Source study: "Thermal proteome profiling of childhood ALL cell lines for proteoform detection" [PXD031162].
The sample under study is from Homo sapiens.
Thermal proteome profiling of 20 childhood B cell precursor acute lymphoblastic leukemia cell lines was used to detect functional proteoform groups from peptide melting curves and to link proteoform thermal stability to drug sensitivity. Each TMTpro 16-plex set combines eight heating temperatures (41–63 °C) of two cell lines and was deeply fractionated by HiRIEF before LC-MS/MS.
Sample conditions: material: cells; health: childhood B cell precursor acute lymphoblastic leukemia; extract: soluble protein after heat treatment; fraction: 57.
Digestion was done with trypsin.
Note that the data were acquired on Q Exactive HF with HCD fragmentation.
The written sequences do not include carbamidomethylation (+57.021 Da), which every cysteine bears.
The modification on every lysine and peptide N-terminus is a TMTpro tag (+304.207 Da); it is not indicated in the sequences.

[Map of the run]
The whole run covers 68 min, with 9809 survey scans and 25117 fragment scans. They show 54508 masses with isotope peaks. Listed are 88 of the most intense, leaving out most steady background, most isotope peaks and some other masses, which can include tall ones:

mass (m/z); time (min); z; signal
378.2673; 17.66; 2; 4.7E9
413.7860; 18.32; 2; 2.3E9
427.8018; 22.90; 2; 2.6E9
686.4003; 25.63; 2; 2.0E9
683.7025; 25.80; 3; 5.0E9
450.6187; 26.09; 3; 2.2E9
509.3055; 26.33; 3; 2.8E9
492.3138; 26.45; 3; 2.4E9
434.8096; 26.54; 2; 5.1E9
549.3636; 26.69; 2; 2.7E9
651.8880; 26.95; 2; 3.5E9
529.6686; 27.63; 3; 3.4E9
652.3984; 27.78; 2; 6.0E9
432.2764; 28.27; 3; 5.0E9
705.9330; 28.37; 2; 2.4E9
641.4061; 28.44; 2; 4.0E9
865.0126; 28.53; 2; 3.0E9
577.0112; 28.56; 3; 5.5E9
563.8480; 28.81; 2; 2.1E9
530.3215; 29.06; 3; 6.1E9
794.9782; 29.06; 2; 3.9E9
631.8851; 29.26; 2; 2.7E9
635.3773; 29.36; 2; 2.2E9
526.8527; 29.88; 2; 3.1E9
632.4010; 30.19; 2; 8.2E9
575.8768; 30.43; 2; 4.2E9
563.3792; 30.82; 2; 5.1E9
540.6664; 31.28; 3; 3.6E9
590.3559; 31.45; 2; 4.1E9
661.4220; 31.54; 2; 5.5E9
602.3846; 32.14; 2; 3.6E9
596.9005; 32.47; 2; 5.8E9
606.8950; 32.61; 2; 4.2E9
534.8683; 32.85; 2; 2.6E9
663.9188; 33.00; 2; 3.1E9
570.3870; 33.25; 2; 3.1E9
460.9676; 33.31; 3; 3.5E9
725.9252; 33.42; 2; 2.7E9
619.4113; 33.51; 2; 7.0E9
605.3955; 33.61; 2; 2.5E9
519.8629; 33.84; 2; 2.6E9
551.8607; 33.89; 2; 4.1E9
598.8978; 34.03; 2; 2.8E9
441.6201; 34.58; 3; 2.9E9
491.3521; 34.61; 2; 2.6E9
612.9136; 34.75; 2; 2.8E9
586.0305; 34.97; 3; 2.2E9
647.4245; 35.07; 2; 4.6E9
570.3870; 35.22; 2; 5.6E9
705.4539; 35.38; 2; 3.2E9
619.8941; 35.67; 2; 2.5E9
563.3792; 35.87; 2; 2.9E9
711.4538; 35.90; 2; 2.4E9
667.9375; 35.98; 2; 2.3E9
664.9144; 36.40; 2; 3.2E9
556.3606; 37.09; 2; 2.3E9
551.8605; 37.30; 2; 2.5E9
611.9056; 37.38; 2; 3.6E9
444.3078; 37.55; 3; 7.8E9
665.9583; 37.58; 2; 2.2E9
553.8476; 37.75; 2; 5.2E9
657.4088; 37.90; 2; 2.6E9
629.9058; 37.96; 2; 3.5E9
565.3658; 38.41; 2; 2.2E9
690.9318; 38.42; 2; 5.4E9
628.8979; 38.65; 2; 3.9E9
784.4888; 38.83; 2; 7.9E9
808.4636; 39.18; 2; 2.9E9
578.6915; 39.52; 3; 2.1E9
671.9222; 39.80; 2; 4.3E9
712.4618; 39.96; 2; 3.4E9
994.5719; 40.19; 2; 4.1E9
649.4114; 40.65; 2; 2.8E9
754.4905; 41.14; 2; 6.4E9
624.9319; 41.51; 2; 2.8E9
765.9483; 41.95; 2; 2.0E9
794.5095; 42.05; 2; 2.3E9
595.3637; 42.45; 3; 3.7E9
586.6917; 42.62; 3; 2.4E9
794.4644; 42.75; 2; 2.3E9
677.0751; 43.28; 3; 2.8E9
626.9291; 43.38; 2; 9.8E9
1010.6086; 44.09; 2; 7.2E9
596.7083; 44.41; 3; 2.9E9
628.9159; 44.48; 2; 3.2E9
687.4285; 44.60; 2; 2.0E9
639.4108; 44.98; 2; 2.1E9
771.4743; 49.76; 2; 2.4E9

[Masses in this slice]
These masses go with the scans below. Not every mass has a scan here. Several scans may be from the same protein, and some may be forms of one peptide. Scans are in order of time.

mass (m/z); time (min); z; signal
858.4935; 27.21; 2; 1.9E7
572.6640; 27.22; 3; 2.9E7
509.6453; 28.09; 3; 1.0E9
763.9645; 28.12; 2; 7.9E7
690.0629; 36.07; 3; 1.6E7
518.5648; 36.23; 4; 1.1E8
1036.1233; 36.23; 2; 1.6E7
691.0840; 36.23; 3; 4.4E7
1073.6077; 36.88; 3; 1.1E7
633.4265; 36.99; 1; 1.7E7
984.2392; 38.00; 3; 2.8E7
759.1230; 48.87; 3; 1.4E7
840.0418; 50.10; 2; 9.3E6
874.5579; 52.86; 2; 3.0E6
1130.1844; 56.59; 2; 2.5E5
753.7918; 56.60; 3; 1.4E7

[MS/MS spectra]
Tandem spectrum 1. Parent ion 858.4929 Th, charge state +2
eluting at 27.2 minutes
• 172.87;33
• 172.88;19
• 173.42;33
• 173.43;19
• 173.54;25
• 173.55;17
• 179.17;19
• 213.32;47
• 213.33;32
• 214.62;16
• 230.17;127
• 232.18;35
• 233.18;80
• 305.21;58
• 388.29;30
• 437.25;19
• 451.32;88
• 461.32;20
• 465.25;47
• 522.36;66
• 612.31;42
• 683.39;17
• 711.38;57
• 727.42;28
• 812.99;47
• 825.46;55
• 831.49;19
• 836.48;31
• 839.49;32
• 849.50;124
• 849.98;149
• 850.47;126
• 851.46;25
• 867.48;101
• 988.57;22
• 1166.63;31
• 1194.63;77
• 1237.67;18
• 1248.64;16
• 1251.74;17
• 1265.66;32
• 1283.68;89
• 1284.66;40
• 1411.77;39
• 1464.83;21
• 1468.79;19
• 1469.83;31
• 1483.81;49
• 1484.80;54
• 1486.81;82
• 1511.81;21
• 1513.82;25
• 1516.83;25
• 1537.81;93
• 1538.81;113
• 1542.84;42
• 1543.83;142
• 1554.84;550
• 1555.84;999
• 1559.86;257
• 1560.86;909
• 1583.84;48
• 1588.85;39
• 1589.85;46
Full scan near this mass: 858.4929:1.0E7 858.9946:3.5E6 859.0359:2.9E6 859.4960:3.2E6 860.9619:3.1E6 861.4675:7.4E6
Peak annotations:
| m/z | ion |
|---|---|
| 305.21 | tag ion |
| 437.25 | a1 |
| 451.32 | y1 |
| 465.25 | b1 |
| 522.36 | y2 |
| 612.31 | b2 |
| 683.39 | a3 |
| 711.38 | b3 |
| 831.49 | y5-H2O |
| 839.49 | a4 |
| 849.50 | y5 |
| 849.98 | p-NH3^2 |
| 867.48 | b4 |
| 988.57 | y6-NH3 |
| 1166.63 | a7 |
| 1194.63 | b7 |
| 1237.67 | a8 |
| 1248.64 | b8-NH3 |
| 1251.74 | y8 |
| 1265.66 | b8 |
Best candidate: CFVRPTEAK
Confidence in the match: confident, 99%
Protein: ATP-dependent RNA helicase DHX15 (DHX15, O43143)

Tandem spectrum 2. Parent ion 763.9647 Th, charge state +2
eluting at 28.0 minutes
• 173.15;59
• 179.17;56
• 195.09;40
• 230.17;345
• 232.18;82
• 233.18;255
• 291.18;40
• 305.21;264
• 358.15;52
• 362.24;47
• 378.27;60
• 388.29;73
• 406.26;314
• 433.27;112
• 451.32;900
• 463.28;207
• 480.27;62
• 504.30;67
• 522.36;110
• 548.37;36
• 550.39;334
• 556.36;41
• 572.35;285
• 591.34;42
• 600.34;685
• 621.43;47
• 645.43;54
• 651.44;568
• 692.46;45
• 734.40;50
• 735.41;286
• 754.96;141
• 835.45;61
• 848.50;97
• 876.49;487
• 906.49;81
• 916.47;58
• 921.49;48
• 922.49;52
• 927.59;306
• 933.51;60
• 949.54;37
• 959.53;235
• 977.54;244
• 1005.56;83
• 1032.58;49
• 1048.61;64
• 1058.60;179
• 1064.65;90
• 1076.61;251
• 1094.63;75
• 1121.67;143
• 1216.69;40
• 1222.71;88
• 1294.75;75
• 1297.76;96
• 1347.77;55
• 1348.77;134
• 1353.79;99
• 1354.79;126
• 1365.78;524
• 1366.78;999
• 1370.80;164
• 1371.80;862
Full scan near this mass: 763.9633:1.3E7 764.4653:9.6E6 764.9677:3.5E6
Peak annotations:
| m/z | ion |
|---|---|
| 195.09 | internal-GH |
| 305.21 | tag ion |
| 358.15 | internal-GHY |
| 378.27 | a1 |
| 406.26 | b1 |
| 451.32 | y1 |
| 463.28 | b2 |
| 480.27 | b6-H2O^2 |
| 550.39 | y2 |
| 572.35 | a3 |
| 600.34 | b3 |
| 651.44 | y3 |
| 754.96 | p-H2O^2 |
| 848.50 | a5 |
| 876.49 | b5 |
| 927.59 | y5 |
| 949.54 | a6 |
| 959.53 | b6-H2O |
| 977.54 | b6 |
| 1048.61 | a7 |
| 1058.60 | b7-H2O |
| 1064.65 | y6 |
| 1076.61 | b7 |
| 1121.67 | y7 |
Best candidate: TGHYLTVK
Confidence in the match: confident, 98%
Protein: ATP-dependent RNA helicase DHX15 (DHX15, O43143)

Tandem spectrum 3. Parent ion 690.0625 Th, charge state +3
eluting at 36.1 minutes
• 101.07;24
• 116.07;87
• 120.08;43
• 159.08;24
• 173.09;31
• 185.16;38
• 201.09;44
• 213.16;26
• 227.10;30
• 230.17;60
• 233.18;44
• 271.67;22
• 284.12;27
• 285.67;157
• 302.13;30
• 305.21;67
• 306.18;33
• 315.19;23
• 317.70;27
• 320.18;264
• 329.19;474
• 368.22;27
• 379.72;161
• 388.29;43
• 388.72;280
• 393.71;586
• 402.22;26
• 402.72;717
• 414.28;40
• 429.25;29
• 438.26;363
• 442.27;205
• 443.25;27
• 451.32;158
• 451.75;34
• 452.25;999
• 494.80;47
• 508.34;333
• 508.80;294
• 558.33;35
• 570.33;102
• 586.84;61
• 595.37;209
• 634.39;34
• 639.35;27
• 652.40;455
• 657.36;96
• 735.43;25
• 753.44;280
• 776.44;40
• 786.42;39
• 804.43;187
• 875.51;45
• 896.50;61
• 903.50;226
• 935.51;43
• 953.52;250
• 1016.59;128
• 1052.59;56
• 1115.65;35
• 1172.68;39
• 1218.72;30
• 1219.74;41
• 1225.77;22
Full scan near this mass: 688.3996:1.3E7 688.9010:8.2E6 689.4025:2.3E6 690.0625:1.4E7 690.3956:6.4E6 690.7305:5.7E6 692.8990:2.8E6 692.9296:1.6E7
Peak annotations:
| m/z | ion |
|---|---|
| 101.07 | imm Q |
| 120.08 | imm F |
| 159.08 | internal-TG |
| 173.09 | internal-GE(+14.02)-CO |
| 185.16 | internal-VL-CO |
| 201.09 | internal-GE(+14.02) |
| 213.16 | internal-VL |
| 284.12 | internal-GE(+14.02)T-H2O |
| 285.67 | b2^2 |
| 302.13 | internal-GE(+14.02)T |
| 305.21 | tag ion |
| 317.70 | y4-H2O^2 |
| 320.18 | b3-H2O^2 |
| 329.19 | b3^2 |
| 368.22 | y5-H2O^2 |
| 393.71 | b4-H2O^2 |
| 402.72 | b4^2 |
| 414.28 | a1 |
| 442.27 | b1 |
| 443.25 | b5-H2O^2 |
| 451.32 | y1 |
| 452.25 | b5^2 |
| 508.34 | y2 |
| 508.80 | b6^2 |
| 558.33 | b7^2 |
| 570.33 | b2 |
| 586.84 | b8^2 |
| 595.37 | y3 |
| 634.39 | y4-H2O |
| 639.35 | b3-H2O |
| 652.40 | y4 |
| 657.36 | b3 |
| 735.43 | y5-H2O |
| 753.44 | y5 |
| 776.44 | a4 |
| 786.42 | b4-H2O |
| 804.43 | b4 |
| 875.51 | a5 |
| 896.50 | y6 |
| 903.50 | b5 |
| 935.51 | y7-H2O |
| 953.52 | y7 |
| 1016.59 | b6 |
| 1052.59 | y8 |
| 1115.65 | b7 |
| 1172.68 | b8 |
Best candidate: HQSFVLVGE(+14.02)TGSGK
Confidence in the match: probable, 90%
Protein: ATP-dependent RNA helicase DHX15 (DHX15, O43143)

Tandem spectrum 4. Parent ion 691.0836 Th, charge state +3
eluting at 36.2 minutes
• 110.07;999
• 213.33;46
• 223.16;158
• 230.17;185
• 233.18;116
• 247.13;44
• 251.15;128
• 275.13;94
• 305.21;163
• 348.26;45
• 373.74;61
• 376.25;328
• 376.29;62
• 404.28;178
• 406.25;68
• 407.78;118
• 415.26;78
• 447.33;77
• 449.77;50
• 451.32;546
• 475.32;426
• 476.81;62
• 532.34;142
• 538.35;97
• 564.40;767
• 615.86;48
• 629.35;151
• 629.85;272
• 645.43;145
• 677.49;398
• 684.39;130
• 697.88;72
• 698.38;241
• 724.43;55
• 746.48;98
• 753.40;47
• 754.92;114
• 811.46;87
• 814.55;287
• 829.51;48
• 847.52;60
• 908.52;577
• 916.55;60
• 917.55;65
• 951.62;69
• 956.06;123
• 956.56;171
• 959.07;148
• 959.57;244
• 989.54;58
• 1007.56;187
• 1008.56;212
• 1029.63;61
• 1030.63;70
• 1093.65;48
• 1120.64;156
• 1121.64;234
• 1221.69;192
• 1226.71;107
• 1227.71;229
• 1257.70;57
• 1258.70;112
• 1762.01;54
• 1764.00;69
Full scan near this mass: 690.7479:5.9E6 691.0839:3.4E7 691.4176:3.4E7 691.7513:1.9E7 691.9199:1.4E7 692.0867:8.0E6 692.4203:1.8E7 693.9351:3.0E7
Peak annotations:
| m/z | ion |
|---|---|
| 110.07 | imm H |
| 223.16 | internal-IH-CO |
| 247.13 | internal-HH-CO |
| 251.15 | internal-IH |
| 275.13 | internal-HH |
| 305.21 | tag ion |
| 376.29 | a1 |
| 404.28 | b1 |
| 407.78 | y4^2 |
| 451.32 | y1 |
| 532.34 | b2 |
| 564.40 | y2 |
| 629.35 | b8^2 |
| 645.43 | b3 |
| 677.49 | y3 |
| 697.88 | b9^2 |
| 746.48 | b4 |
| 814.55 | y4 |
| 829.51 | b5-H2O |
| 847.52 | b5 |
| 951.62 | y5 |
| 989.54 | b6-H2O |
| 1007.56 | b6 |
| 1008.56 | b6 iso1 |
| 1120.64 | b7 |
| 1257.70 | b8 |
Best candidate: VQLTTCIHHIIK
Confidence in the match: confident, 99%
Protein: Importin-7 (IPO7, O95373)

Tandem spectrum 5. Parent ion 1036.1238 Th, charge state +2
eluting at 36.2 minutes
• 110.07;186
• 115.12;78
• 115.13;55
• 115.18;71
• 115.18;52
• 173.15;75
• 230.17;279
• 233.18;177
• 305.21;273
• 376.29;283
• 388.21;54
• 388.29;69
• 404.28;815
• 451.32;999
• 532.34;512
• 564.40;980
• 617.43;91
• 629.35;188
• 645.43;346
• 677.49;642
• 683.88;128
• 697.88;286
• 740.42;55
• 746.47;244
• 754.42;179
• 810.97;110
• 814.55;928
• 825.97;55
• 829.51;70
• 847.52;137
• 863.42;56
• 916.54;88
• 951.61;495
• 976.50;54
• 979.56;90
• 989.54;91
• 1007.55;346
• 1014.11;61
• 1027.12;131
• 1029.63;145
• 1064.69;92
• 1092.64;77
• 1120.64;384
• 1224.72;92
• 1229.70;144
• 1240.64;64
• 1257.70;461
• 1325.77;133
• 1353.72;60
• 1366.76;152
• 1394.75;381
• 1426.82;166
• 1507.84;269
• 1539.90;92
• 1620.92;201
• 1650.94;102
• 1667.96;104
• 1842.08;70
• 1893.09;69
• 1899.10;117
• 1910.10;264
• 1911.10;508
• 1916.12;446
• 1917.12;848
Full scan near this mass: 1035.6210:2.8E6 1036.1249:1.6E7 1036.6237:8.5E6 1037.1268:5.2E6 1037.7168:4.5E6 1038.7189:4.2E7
Same neutral mass as scan 4, in a different charge state and at about the same time. Shared peaks include that scan's b8, b8^2, b9^2, y1, y2, y3, y4 and y5.
Peak annotations:
| m/z | ion |
|---|---|
| 110.07 | imm H |
| 305.21 | tag ion |
| 376.29 | a1 |
| 388.21 | internal-IHH |
| 404.28 | b1 |
| 451.32 | y1 |
| 532.34 | b2 |
| 564.40 | y2 |
| 617.43 | a3 |
| 629.35 | b8^2 |
| 645.43 | b3 |
| 677.49 | y3 |
| 697.88 | b9^2 |
| 746.47 | b4 |
| 754.42 | b10^2 |
| 810.97 | b11^2 |
| 814.55 | y4 |
| 825.97 | y11-NH3^2 |
| 829.51 | b5-H2O |
| 847.52 | b5 |
| 951.61 | y5 |
| 979.56 | a6 |
| 989.54 | b6-H2O |
| 1007.55 | b6 |
| 1027.12 | p-H2O^2 |
| 1064.69 | y6 |
| 1092.64 | a7 |
| 1120.64 | b7 |
| 1224.72 | y7 |
| 1229.70 | a8 |
| 1257.70 | b8 |
| 1325.77 | y8 |
| 1366.76 | a9 |
| 1394.75 | b9 |
| 1426.82 | y9 |
| 1507.84 | b10 |
| 1539.90 | y10 |
| 1620.92 | b11 |
| 1650.94 | y11-NH3 |
| 1667.96 | y11 |
Best candidate: VQLTTCIHHIIK
Confidence in the match: confident, 99%
Protein: Importin-7 (IPO7, O95373)

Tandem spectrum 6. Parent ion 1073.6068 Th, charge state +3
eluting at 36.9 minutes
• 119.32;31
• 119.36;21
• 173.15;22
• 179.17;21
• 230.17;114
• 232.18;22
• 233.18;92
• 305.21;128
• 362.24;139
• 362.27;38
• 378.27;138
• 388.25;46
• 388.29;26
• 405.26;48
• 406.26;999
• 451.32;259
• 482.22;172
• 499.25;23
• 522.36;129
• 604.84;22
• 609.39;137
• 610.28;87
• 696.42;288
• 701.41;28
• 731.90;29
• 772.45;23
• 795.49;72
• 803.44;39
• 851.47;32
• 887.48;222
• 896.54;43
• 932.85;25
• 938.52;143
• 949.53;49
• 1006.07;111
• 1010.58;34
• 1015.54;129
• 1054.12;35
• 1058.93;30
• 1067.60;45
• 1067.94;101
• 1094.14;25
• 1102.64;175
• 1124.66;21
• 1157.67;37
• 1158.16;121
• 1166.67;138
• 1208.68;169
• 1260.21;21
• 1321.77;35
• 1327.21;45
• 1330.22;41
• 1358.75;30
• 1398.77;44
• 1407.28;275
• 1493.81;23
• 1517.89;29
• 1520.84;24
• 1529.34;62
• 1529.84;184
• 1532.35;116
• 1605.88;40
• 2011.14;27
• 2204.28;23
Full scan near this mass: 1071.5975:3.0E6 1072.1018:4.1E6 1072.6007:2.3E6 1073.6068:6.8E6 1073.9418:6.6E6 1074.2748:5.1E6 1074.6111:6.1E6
Peak annotations:
| m/z | ion |
|---|---|
| 305.21 | tag ion |
| 378.27 | a1 |
| 406.26 | b1 |
| 451.32 | y1 |
| 482.22 | internal-PPTAD |
| 522.36 | y2 |
| 604.84 | y9^2 |
| 609.39 | y3 |
| 610.28 | internal-PPTADQ |
| 696.42 | y4 |
| 701.41 | b4 |
| 731.90 | b11^2 |
| 772.45 | b5 |
| 795.49 | y5 |
| 851.47 | b14^2 |
| 887.48 | b6 |
| 896.54 | y6 |
| 938.52 | y25^3 |
| 949.53 | b16^2 |
| 1006.07 | b17^2 |
| 1010.58 | y7 |
| 1015.54 | b7 |
| 1054.12 | y18^2 |
| 1067.60 | p-H2O^3 |
| 1067.94 | p-NH3^3 |
| 1094.14 | y19-NH3^2 |
| 1102.64 | y19^2 |
| 1157.67 | y20-H2O^2 |
| 1158.16 | y20-NH3^2 |
| 1166.67 | y20^2 |
| 1208.68 | y9 |
| 1321.77 | y10 |
| 1358.75 | y24^2 |
| 1398.77 | y25-NH3^2 |
| 1407.28 | y25^2 |
| 1517.89 | y12 |
| 2011.14 | b17 |
| 2204.28 | y19 |
Best candidate: TPPTADQPPPRPAAPVLPTNTVSSAK
Confidence in the match: confident, 99%
Protein: Myocardin-related transcription factor B (MRTFB, Q9ULH7)

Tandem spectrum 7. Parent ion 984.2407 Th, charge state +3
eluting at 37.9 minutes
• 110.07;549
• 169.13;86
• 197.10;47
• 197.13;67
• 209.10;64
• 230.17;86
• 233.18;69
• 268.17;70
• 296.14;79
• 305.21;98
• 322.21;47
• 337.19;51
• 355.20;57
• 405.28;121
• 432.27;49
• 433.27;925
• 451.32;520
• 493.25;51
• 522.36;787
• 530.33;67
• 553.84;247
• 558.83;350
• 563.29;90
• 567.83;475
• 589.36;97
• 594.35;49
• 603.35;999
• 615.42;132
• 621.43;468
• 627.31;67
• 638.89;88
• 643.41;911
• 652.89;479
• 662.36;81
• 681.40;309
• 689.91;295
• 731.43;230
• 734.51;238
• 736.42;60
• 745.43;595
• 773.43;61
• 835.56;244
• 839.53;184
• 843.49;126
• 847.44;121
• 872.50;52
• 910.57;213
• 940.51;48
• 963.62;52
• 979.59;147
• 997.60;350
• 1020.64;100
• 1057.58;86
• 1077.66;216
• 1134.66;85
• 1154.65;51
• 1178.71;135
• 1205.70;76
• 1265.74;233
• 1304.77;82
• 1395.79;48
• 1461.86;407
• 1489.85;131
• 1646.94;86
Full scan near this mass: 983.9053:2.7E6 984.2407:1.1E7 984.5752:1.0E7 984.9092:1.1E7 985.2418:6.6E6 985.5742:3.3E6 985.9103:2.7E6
Peak annotations:
| m/z | ion |
|---|---|
| 110.07 | imm H |
| 169.13 | internal-PV-CO |
| 197.13 | internal-PV |
| 209.10 | internal-HA |
| 268.17 | internal-PVA |
| 296.14 | internal-ASH |
| 305.21 | tag ion |
| 355.20 | internal-PVAS |
| 405.28 | a1 |
| 433.27 | b1 |
| 451.32 | y1 |
| 522.36 | y2 |
| 530.33 | b2 |
| 558.83 | b8-H2O^2 |
| 563.29 | internal-PVASHA |
| 567.83 | b8^2 |
| 594.35 | b9-H2O^2 |
| 603.35 | b9^2 |
| 615.42 | a3 |
| 621.43 | y3 |
| 643.41 | b3 |
| 652.89 | b10^2 |
| 681.40 | b11^2 |
| 731.43 | y12^2 |
| 734.51 | y4 |
| 736.42 | b12-H2O^2 |
| 745.43 | b12^2 |
| 835.56 | y5 |
| 839.53 | b5 |
| 843.49 | b14^2 |
| 910.57 | b6 |
| 963.62 | y6 |
| 979.59 | b7-H2O |
| 997.60 | b7 |
| 1020.64 | y7 |
| 1077.66 | y8 |
| 1134.66 | b8 |
| 1154.65 | y21^2 |
| 1178.71 | y9 |
| 1205.70 | b9 |
| 1265.74 | y10 |
| 1304.77 | b10 |
| 1461.86 | y12 |
| 1489.85 | b12 |
| 1646.94 | y14 |
Best candidate: QPIPVASHAVGQPVSTGGQTLVAK
Confidence in the match: confident, 99%
Protein: Myocardin-related transcription factor B (MRTFB, Q9ULH7)

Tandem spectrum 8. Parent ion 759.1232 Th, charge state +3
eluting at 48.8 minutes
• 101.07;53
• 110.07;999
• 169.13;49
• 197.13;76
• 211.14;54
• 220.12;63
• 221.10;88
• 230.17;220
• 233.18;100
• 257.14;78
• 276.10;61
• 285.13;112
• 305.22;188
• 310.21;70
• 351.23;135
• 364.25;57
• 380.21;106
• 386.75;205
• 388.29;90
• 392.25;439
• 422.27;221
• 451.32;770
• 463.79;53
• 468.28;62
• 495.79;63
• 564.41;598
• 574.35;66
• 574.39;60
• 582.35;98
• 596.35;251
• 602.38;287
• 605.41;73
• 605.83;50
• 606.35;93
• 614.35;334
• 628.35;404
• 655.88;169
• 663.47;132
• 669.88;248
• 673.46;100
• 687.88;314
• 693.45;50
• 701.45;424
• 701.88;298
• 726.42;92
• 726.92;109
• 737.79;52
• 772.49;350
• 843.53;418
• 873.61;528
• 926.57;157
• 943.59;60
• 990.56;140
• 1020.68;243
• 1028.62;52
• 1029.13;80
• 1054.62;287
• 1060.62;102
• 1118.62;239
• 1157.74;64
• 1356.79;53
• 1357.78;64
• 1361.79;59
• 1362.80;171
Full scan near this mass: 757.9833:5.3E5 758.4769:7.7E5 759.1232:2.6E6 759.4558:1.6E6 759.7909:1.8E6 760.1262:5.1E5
Peak annotations:
| m/z | ion |
|---|---|
| 101.07 | imm Q |
| 110.07 | imm H |
| 169.13 | internal-PV-CO |
| 197.13 | internal-PV |
| 211.14 | internal-PL |
| 257.14 | internal-HF-CO |
| 276.10 | internal-M(+15.99)Q |
| 285.13 | internal-HF |
| 305.22 | tag ion |
| 310.21 | internal-PLV |
| 364.25 | a1 |
| 392.25 | b1 |
| 451.32 | y1 |
| 564.41 | y2 |
| 574.39 | a3 |
| 602.38 | b3 |
| 628.35 | b9^2 |
| 663.47 | y3 |
| 673.46 | a4 |
| 701.45 | b4 |
| 701.88 | b10^2 |
| 737.79 | p-CH4SO^3 |
| 772.49 | b5 |
| 843.53 | b6 |
| 873.61 | y5 |
| 926.57 | b7-CH4SO |
| 990.56 | b7 |
| 1020.68 | y6 |
| 1054.62 | b8-CH4SO |
| 1118.62 | b8 |
| 1157.74 | y7 |
Best candidate: SPLVAAM(+15.99)QHFLPVLK
Confidence in the match: confident, 99%
Protein: Importin-7 (IPO7, O95373)

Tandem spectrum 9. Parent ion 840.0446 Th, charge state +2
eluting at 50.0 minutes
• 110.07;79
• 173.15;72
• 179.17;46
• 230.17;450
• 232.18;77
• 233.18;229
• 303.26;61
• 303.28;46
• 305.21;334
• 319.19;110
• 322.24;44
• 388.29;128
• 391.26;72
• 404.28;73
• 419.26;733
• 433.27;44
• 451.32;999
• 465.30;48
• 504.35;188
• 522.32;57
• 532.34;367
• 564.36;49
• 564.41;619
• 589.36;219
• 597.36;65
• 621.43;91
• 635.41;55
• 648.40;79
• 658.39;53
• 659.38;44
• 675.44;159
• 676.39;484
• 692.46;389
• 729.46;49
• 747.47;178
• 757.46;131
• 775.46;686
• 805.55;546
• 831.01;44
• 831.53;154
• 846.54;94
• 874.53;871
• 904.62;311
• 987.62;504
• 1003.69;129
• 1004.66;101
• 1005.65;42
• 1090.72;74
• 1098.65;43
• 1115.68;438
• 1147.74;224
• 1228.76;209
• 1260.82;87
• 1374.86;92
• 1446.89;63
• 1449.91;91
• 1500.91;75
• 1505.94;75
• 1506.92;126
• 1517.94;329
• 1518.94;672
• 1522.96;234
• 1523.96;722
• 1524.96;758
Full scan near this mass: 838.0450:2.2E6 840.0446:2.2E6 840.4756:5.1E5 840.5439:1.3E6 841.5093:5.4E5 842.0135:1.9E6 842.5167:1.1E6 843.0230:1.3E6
Peak annotations:
| m/z | ion |
|---|---|
| 305.21 | tag ion |
| 391.26 | a1 |
| 419.26 | b1 |
| 451.32 | y1 |
| 504.35 | a2 |
| 532.34 | b2 |
| 564.41 | y2 |
| 589.36 | b3 |
| 648.40 | a4 |
| 658.39 | b4-H2O |
| 675.44 | y3-NH3 |
| 676.39 | b4 |
| 692.46 | y3 |
| 747.47 | a5 |
| 757.46 | b5-H2O |
| 775.46 | b5 |
| 805.55 | y4 |
| 831.53 | p-NH3^2 |
| 846.54 | a6 |
| 874.53 | b6 |
| 904.62 | y5 |
| 987.62 | b7 |
| 1003.69 | y6 |
| 1090.72 | y7 |
| 1098.65 | b8-NH3 |
| 1115.68 | b8 |
| 1147.74 | y8 |
| 1228.76 | b9 |
| 1260.82 | y9 |
Best candidate: NLGSVVLQLK
Confidence in the match: confident, 99%
Protein: ATP-dependent RNA helicase DHX15 (DHX15, O43143)

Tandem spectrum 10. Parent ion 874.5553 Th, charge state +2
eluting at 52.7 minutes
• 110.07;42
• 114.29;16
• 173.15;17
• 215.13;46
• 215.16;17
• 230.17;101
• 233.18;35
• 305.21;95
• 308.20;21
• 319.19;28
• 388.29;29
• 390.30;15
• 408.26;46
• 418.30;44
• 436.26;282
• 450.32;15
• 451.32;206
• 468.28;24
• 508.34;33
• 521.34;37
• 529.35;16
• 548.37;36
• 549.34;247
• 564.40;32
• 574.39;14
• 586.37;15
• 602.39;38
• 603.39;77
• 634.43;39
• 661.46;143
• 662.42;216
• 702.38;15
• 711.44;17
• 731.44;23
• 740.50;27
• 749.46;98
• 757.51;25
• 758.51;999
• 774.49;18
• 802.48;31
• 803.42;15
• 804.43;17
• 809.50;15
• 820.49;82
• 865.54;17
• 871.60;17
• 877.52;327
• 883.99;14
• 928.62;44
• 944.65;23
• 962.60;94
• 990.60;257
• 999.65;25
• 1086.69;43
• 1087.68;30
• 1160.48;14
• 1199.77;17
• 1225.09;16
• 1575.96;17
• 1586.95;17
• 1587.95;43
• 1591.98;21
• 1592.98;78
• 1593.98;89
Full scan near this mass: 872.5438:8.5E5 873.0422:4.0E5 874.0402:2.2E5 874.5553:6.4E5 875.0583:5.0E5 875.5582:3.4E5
Peak annotations:
| m/z | ion |
|---|---|
| 305.21 | tag ion |
| 308.20 | internal-LPP |
| 408.26 | a1 |
| 436.26 | b1 |
| 451.32 | y1 |
| 521.34 | a2 |
| 549.34 | b2 |
| 564.40 | y2 |
| 634.43 | a3 |
| 661.46 | y3 |
| 662.42 | b3 |
| 731.44 | b4-H2O |
| 740.50 | y4-H2O |
| 749.46 | b4 |
| 758.51 | y4 |
| 802.48 | b5-H2O |
| 820.49 | b5 |
| 871.60 | y5 |
| 877.52 | b6 |
| 928.62 | y6 |
| 962.60 | a7 |
| 990.60 | b7 |
| 999.65 | y7 |
| 1086.69 | y8 |
| 1199.77 | y9 |
Best candidate: MLISAGLPPLK
Confidence in the match: confident, 99%
Protein: ATP-dependent RNA helicase DHX15 (DHX15, O43143)

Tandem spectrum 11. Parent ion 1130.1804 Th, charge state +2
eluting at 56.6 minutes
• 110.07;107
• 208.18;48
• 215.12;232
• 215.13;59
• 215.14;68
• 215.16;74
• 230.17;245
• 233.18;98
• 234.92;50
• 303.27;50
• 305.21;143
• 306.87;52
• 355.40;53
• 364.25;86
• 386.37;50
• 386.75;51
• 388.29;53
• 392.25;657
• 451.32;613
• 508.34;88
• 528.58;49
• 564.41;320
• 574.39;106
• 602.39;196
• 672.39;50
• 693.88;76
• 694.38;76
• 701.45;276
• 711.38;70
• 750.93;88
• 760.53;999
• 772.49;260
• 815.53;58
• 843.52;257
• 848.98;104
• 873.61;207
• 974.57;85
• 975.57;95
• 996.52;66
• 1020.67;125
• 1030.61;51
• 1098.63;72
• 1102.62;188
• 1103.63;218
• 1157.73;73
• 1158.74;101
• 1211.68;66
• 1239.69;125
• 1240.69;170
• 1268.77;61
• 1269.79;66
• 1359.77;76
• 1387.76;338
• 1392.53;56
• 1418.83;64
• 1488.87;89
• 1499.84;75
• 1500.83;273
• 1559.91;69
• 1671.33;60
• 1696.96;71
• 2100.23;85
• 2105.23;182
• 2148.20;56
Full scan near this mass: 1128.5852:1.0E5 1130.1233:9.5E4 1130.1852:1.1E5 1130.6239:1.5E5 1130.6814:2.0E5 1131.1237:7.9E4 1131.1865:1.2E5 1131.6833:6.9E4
Against scan 8, this peptide measures about 16.00 Da lighter. Recurring here: that scan's b4, b5, b6, y1, y2, y5, y6 and y7. Moved by the same mass, divided by the ion's charge: scan 8's b7 to 974.57, b8 to 1102.62, b10^2 to 693.88.
Peak annotations:
| m/z | ion |
|---|---|
| 110.07 | imm H |
| 305.21 | tag ion |
| 364.25 | a1 |
| 392.25 | b1 |
| 451.32 | y1 |
| 564.41 | y2 |
| 574.39 | a3 |
| 602.39 | b3 |
| 693.88 | b10^2 |
| 694.38 | b10^2 iso1 |
| 701.45 | b4 |
| 760.53 | y4 |
| 772.49 | b5 |
| 815.53 | a6 |
| 843.52 | b6 |
| 873.61 | y5 |
| 974.57 | b7 |
| 975.57 | b7 iso1 |
| 1020.67 | y6 |
| 1102.62 | b8 |
| 1103.63 | b8 iso1 |
| 1157.73 | y7 |
| 1158.74 | y7 iso1 |
| 1239.69 | b9 |
| 1240.69 | b9 iso1 |
| 1268.77 | y8-NH3 |
| 1269.79 | y8-NH3 iso1 |
| 1499.84 | b11 |
Best candidate: SPLVAAMQHFLPVLK
Confidence in the match: confident, 99%
Protein: Importin-7 (IPO7, O95373)

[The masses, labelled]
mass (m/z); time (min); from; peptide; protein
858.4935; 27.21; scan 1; CFVRPTEAK; DHX15
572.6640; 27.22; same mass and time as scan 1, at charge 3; CFVRPTEAK; DHX15
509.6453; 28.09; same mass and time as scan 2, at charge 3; TGHYLTVK; DHX15
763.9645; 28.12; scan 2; TGHYLTVK; DHX15
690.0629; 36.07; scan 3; HQSFVLVGE(+14.02)TGSGK; DHX15
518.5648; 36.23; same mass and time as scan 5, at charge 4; VQLTTCIHHIIK; IPO7
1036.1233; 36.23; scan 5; VQLTTCIHHIIK; IPO7
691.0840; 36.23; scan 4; VQLTTCIHHIIK; IPO7
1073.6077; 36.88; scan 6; TPPTADQPPPRPAAPVLPTNTVSSAK; MRTFB
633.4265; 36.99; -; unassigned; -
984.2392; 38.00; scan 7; QPIPVASHAVGQPVSTGGQTLVAK; MRTFB
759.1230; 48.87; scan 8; SPLVAAM(+15.99)QHFLPVLK; IPO7
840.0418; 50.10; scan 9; NLGSVVLQLK; DHX15
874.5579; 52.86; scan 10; MLISAGLPPLK; DHX15
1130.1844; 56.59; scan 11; SPLVAAMQHFLPVLK; IPO7
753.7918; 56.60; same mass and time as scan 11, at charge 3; SPLVAAMQHFLPVLK; IPO7

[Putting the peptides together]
- Scans 1, 2, 3, 9 and 10: 5 peptides of ATP-dependent RNA helicase DHX15 (DHX15, O43143). These scans cover residues 68-78, 153-166, 506-515, 599-607 and 707-714 of its 795 residues.
- Scans 4, 5, 8 and 11: 2 peptides of Importin-7 (IPO7, O95373). These scans cover residues 108-119 and 168-182 of its 1038 residues.
- Scans 6 and 7: 2 peptides of Myocardin-related transcription factor B (MRTFB, Q9ULH7). These scans cover residues 234-259 and 641-664 of its 1088 residues.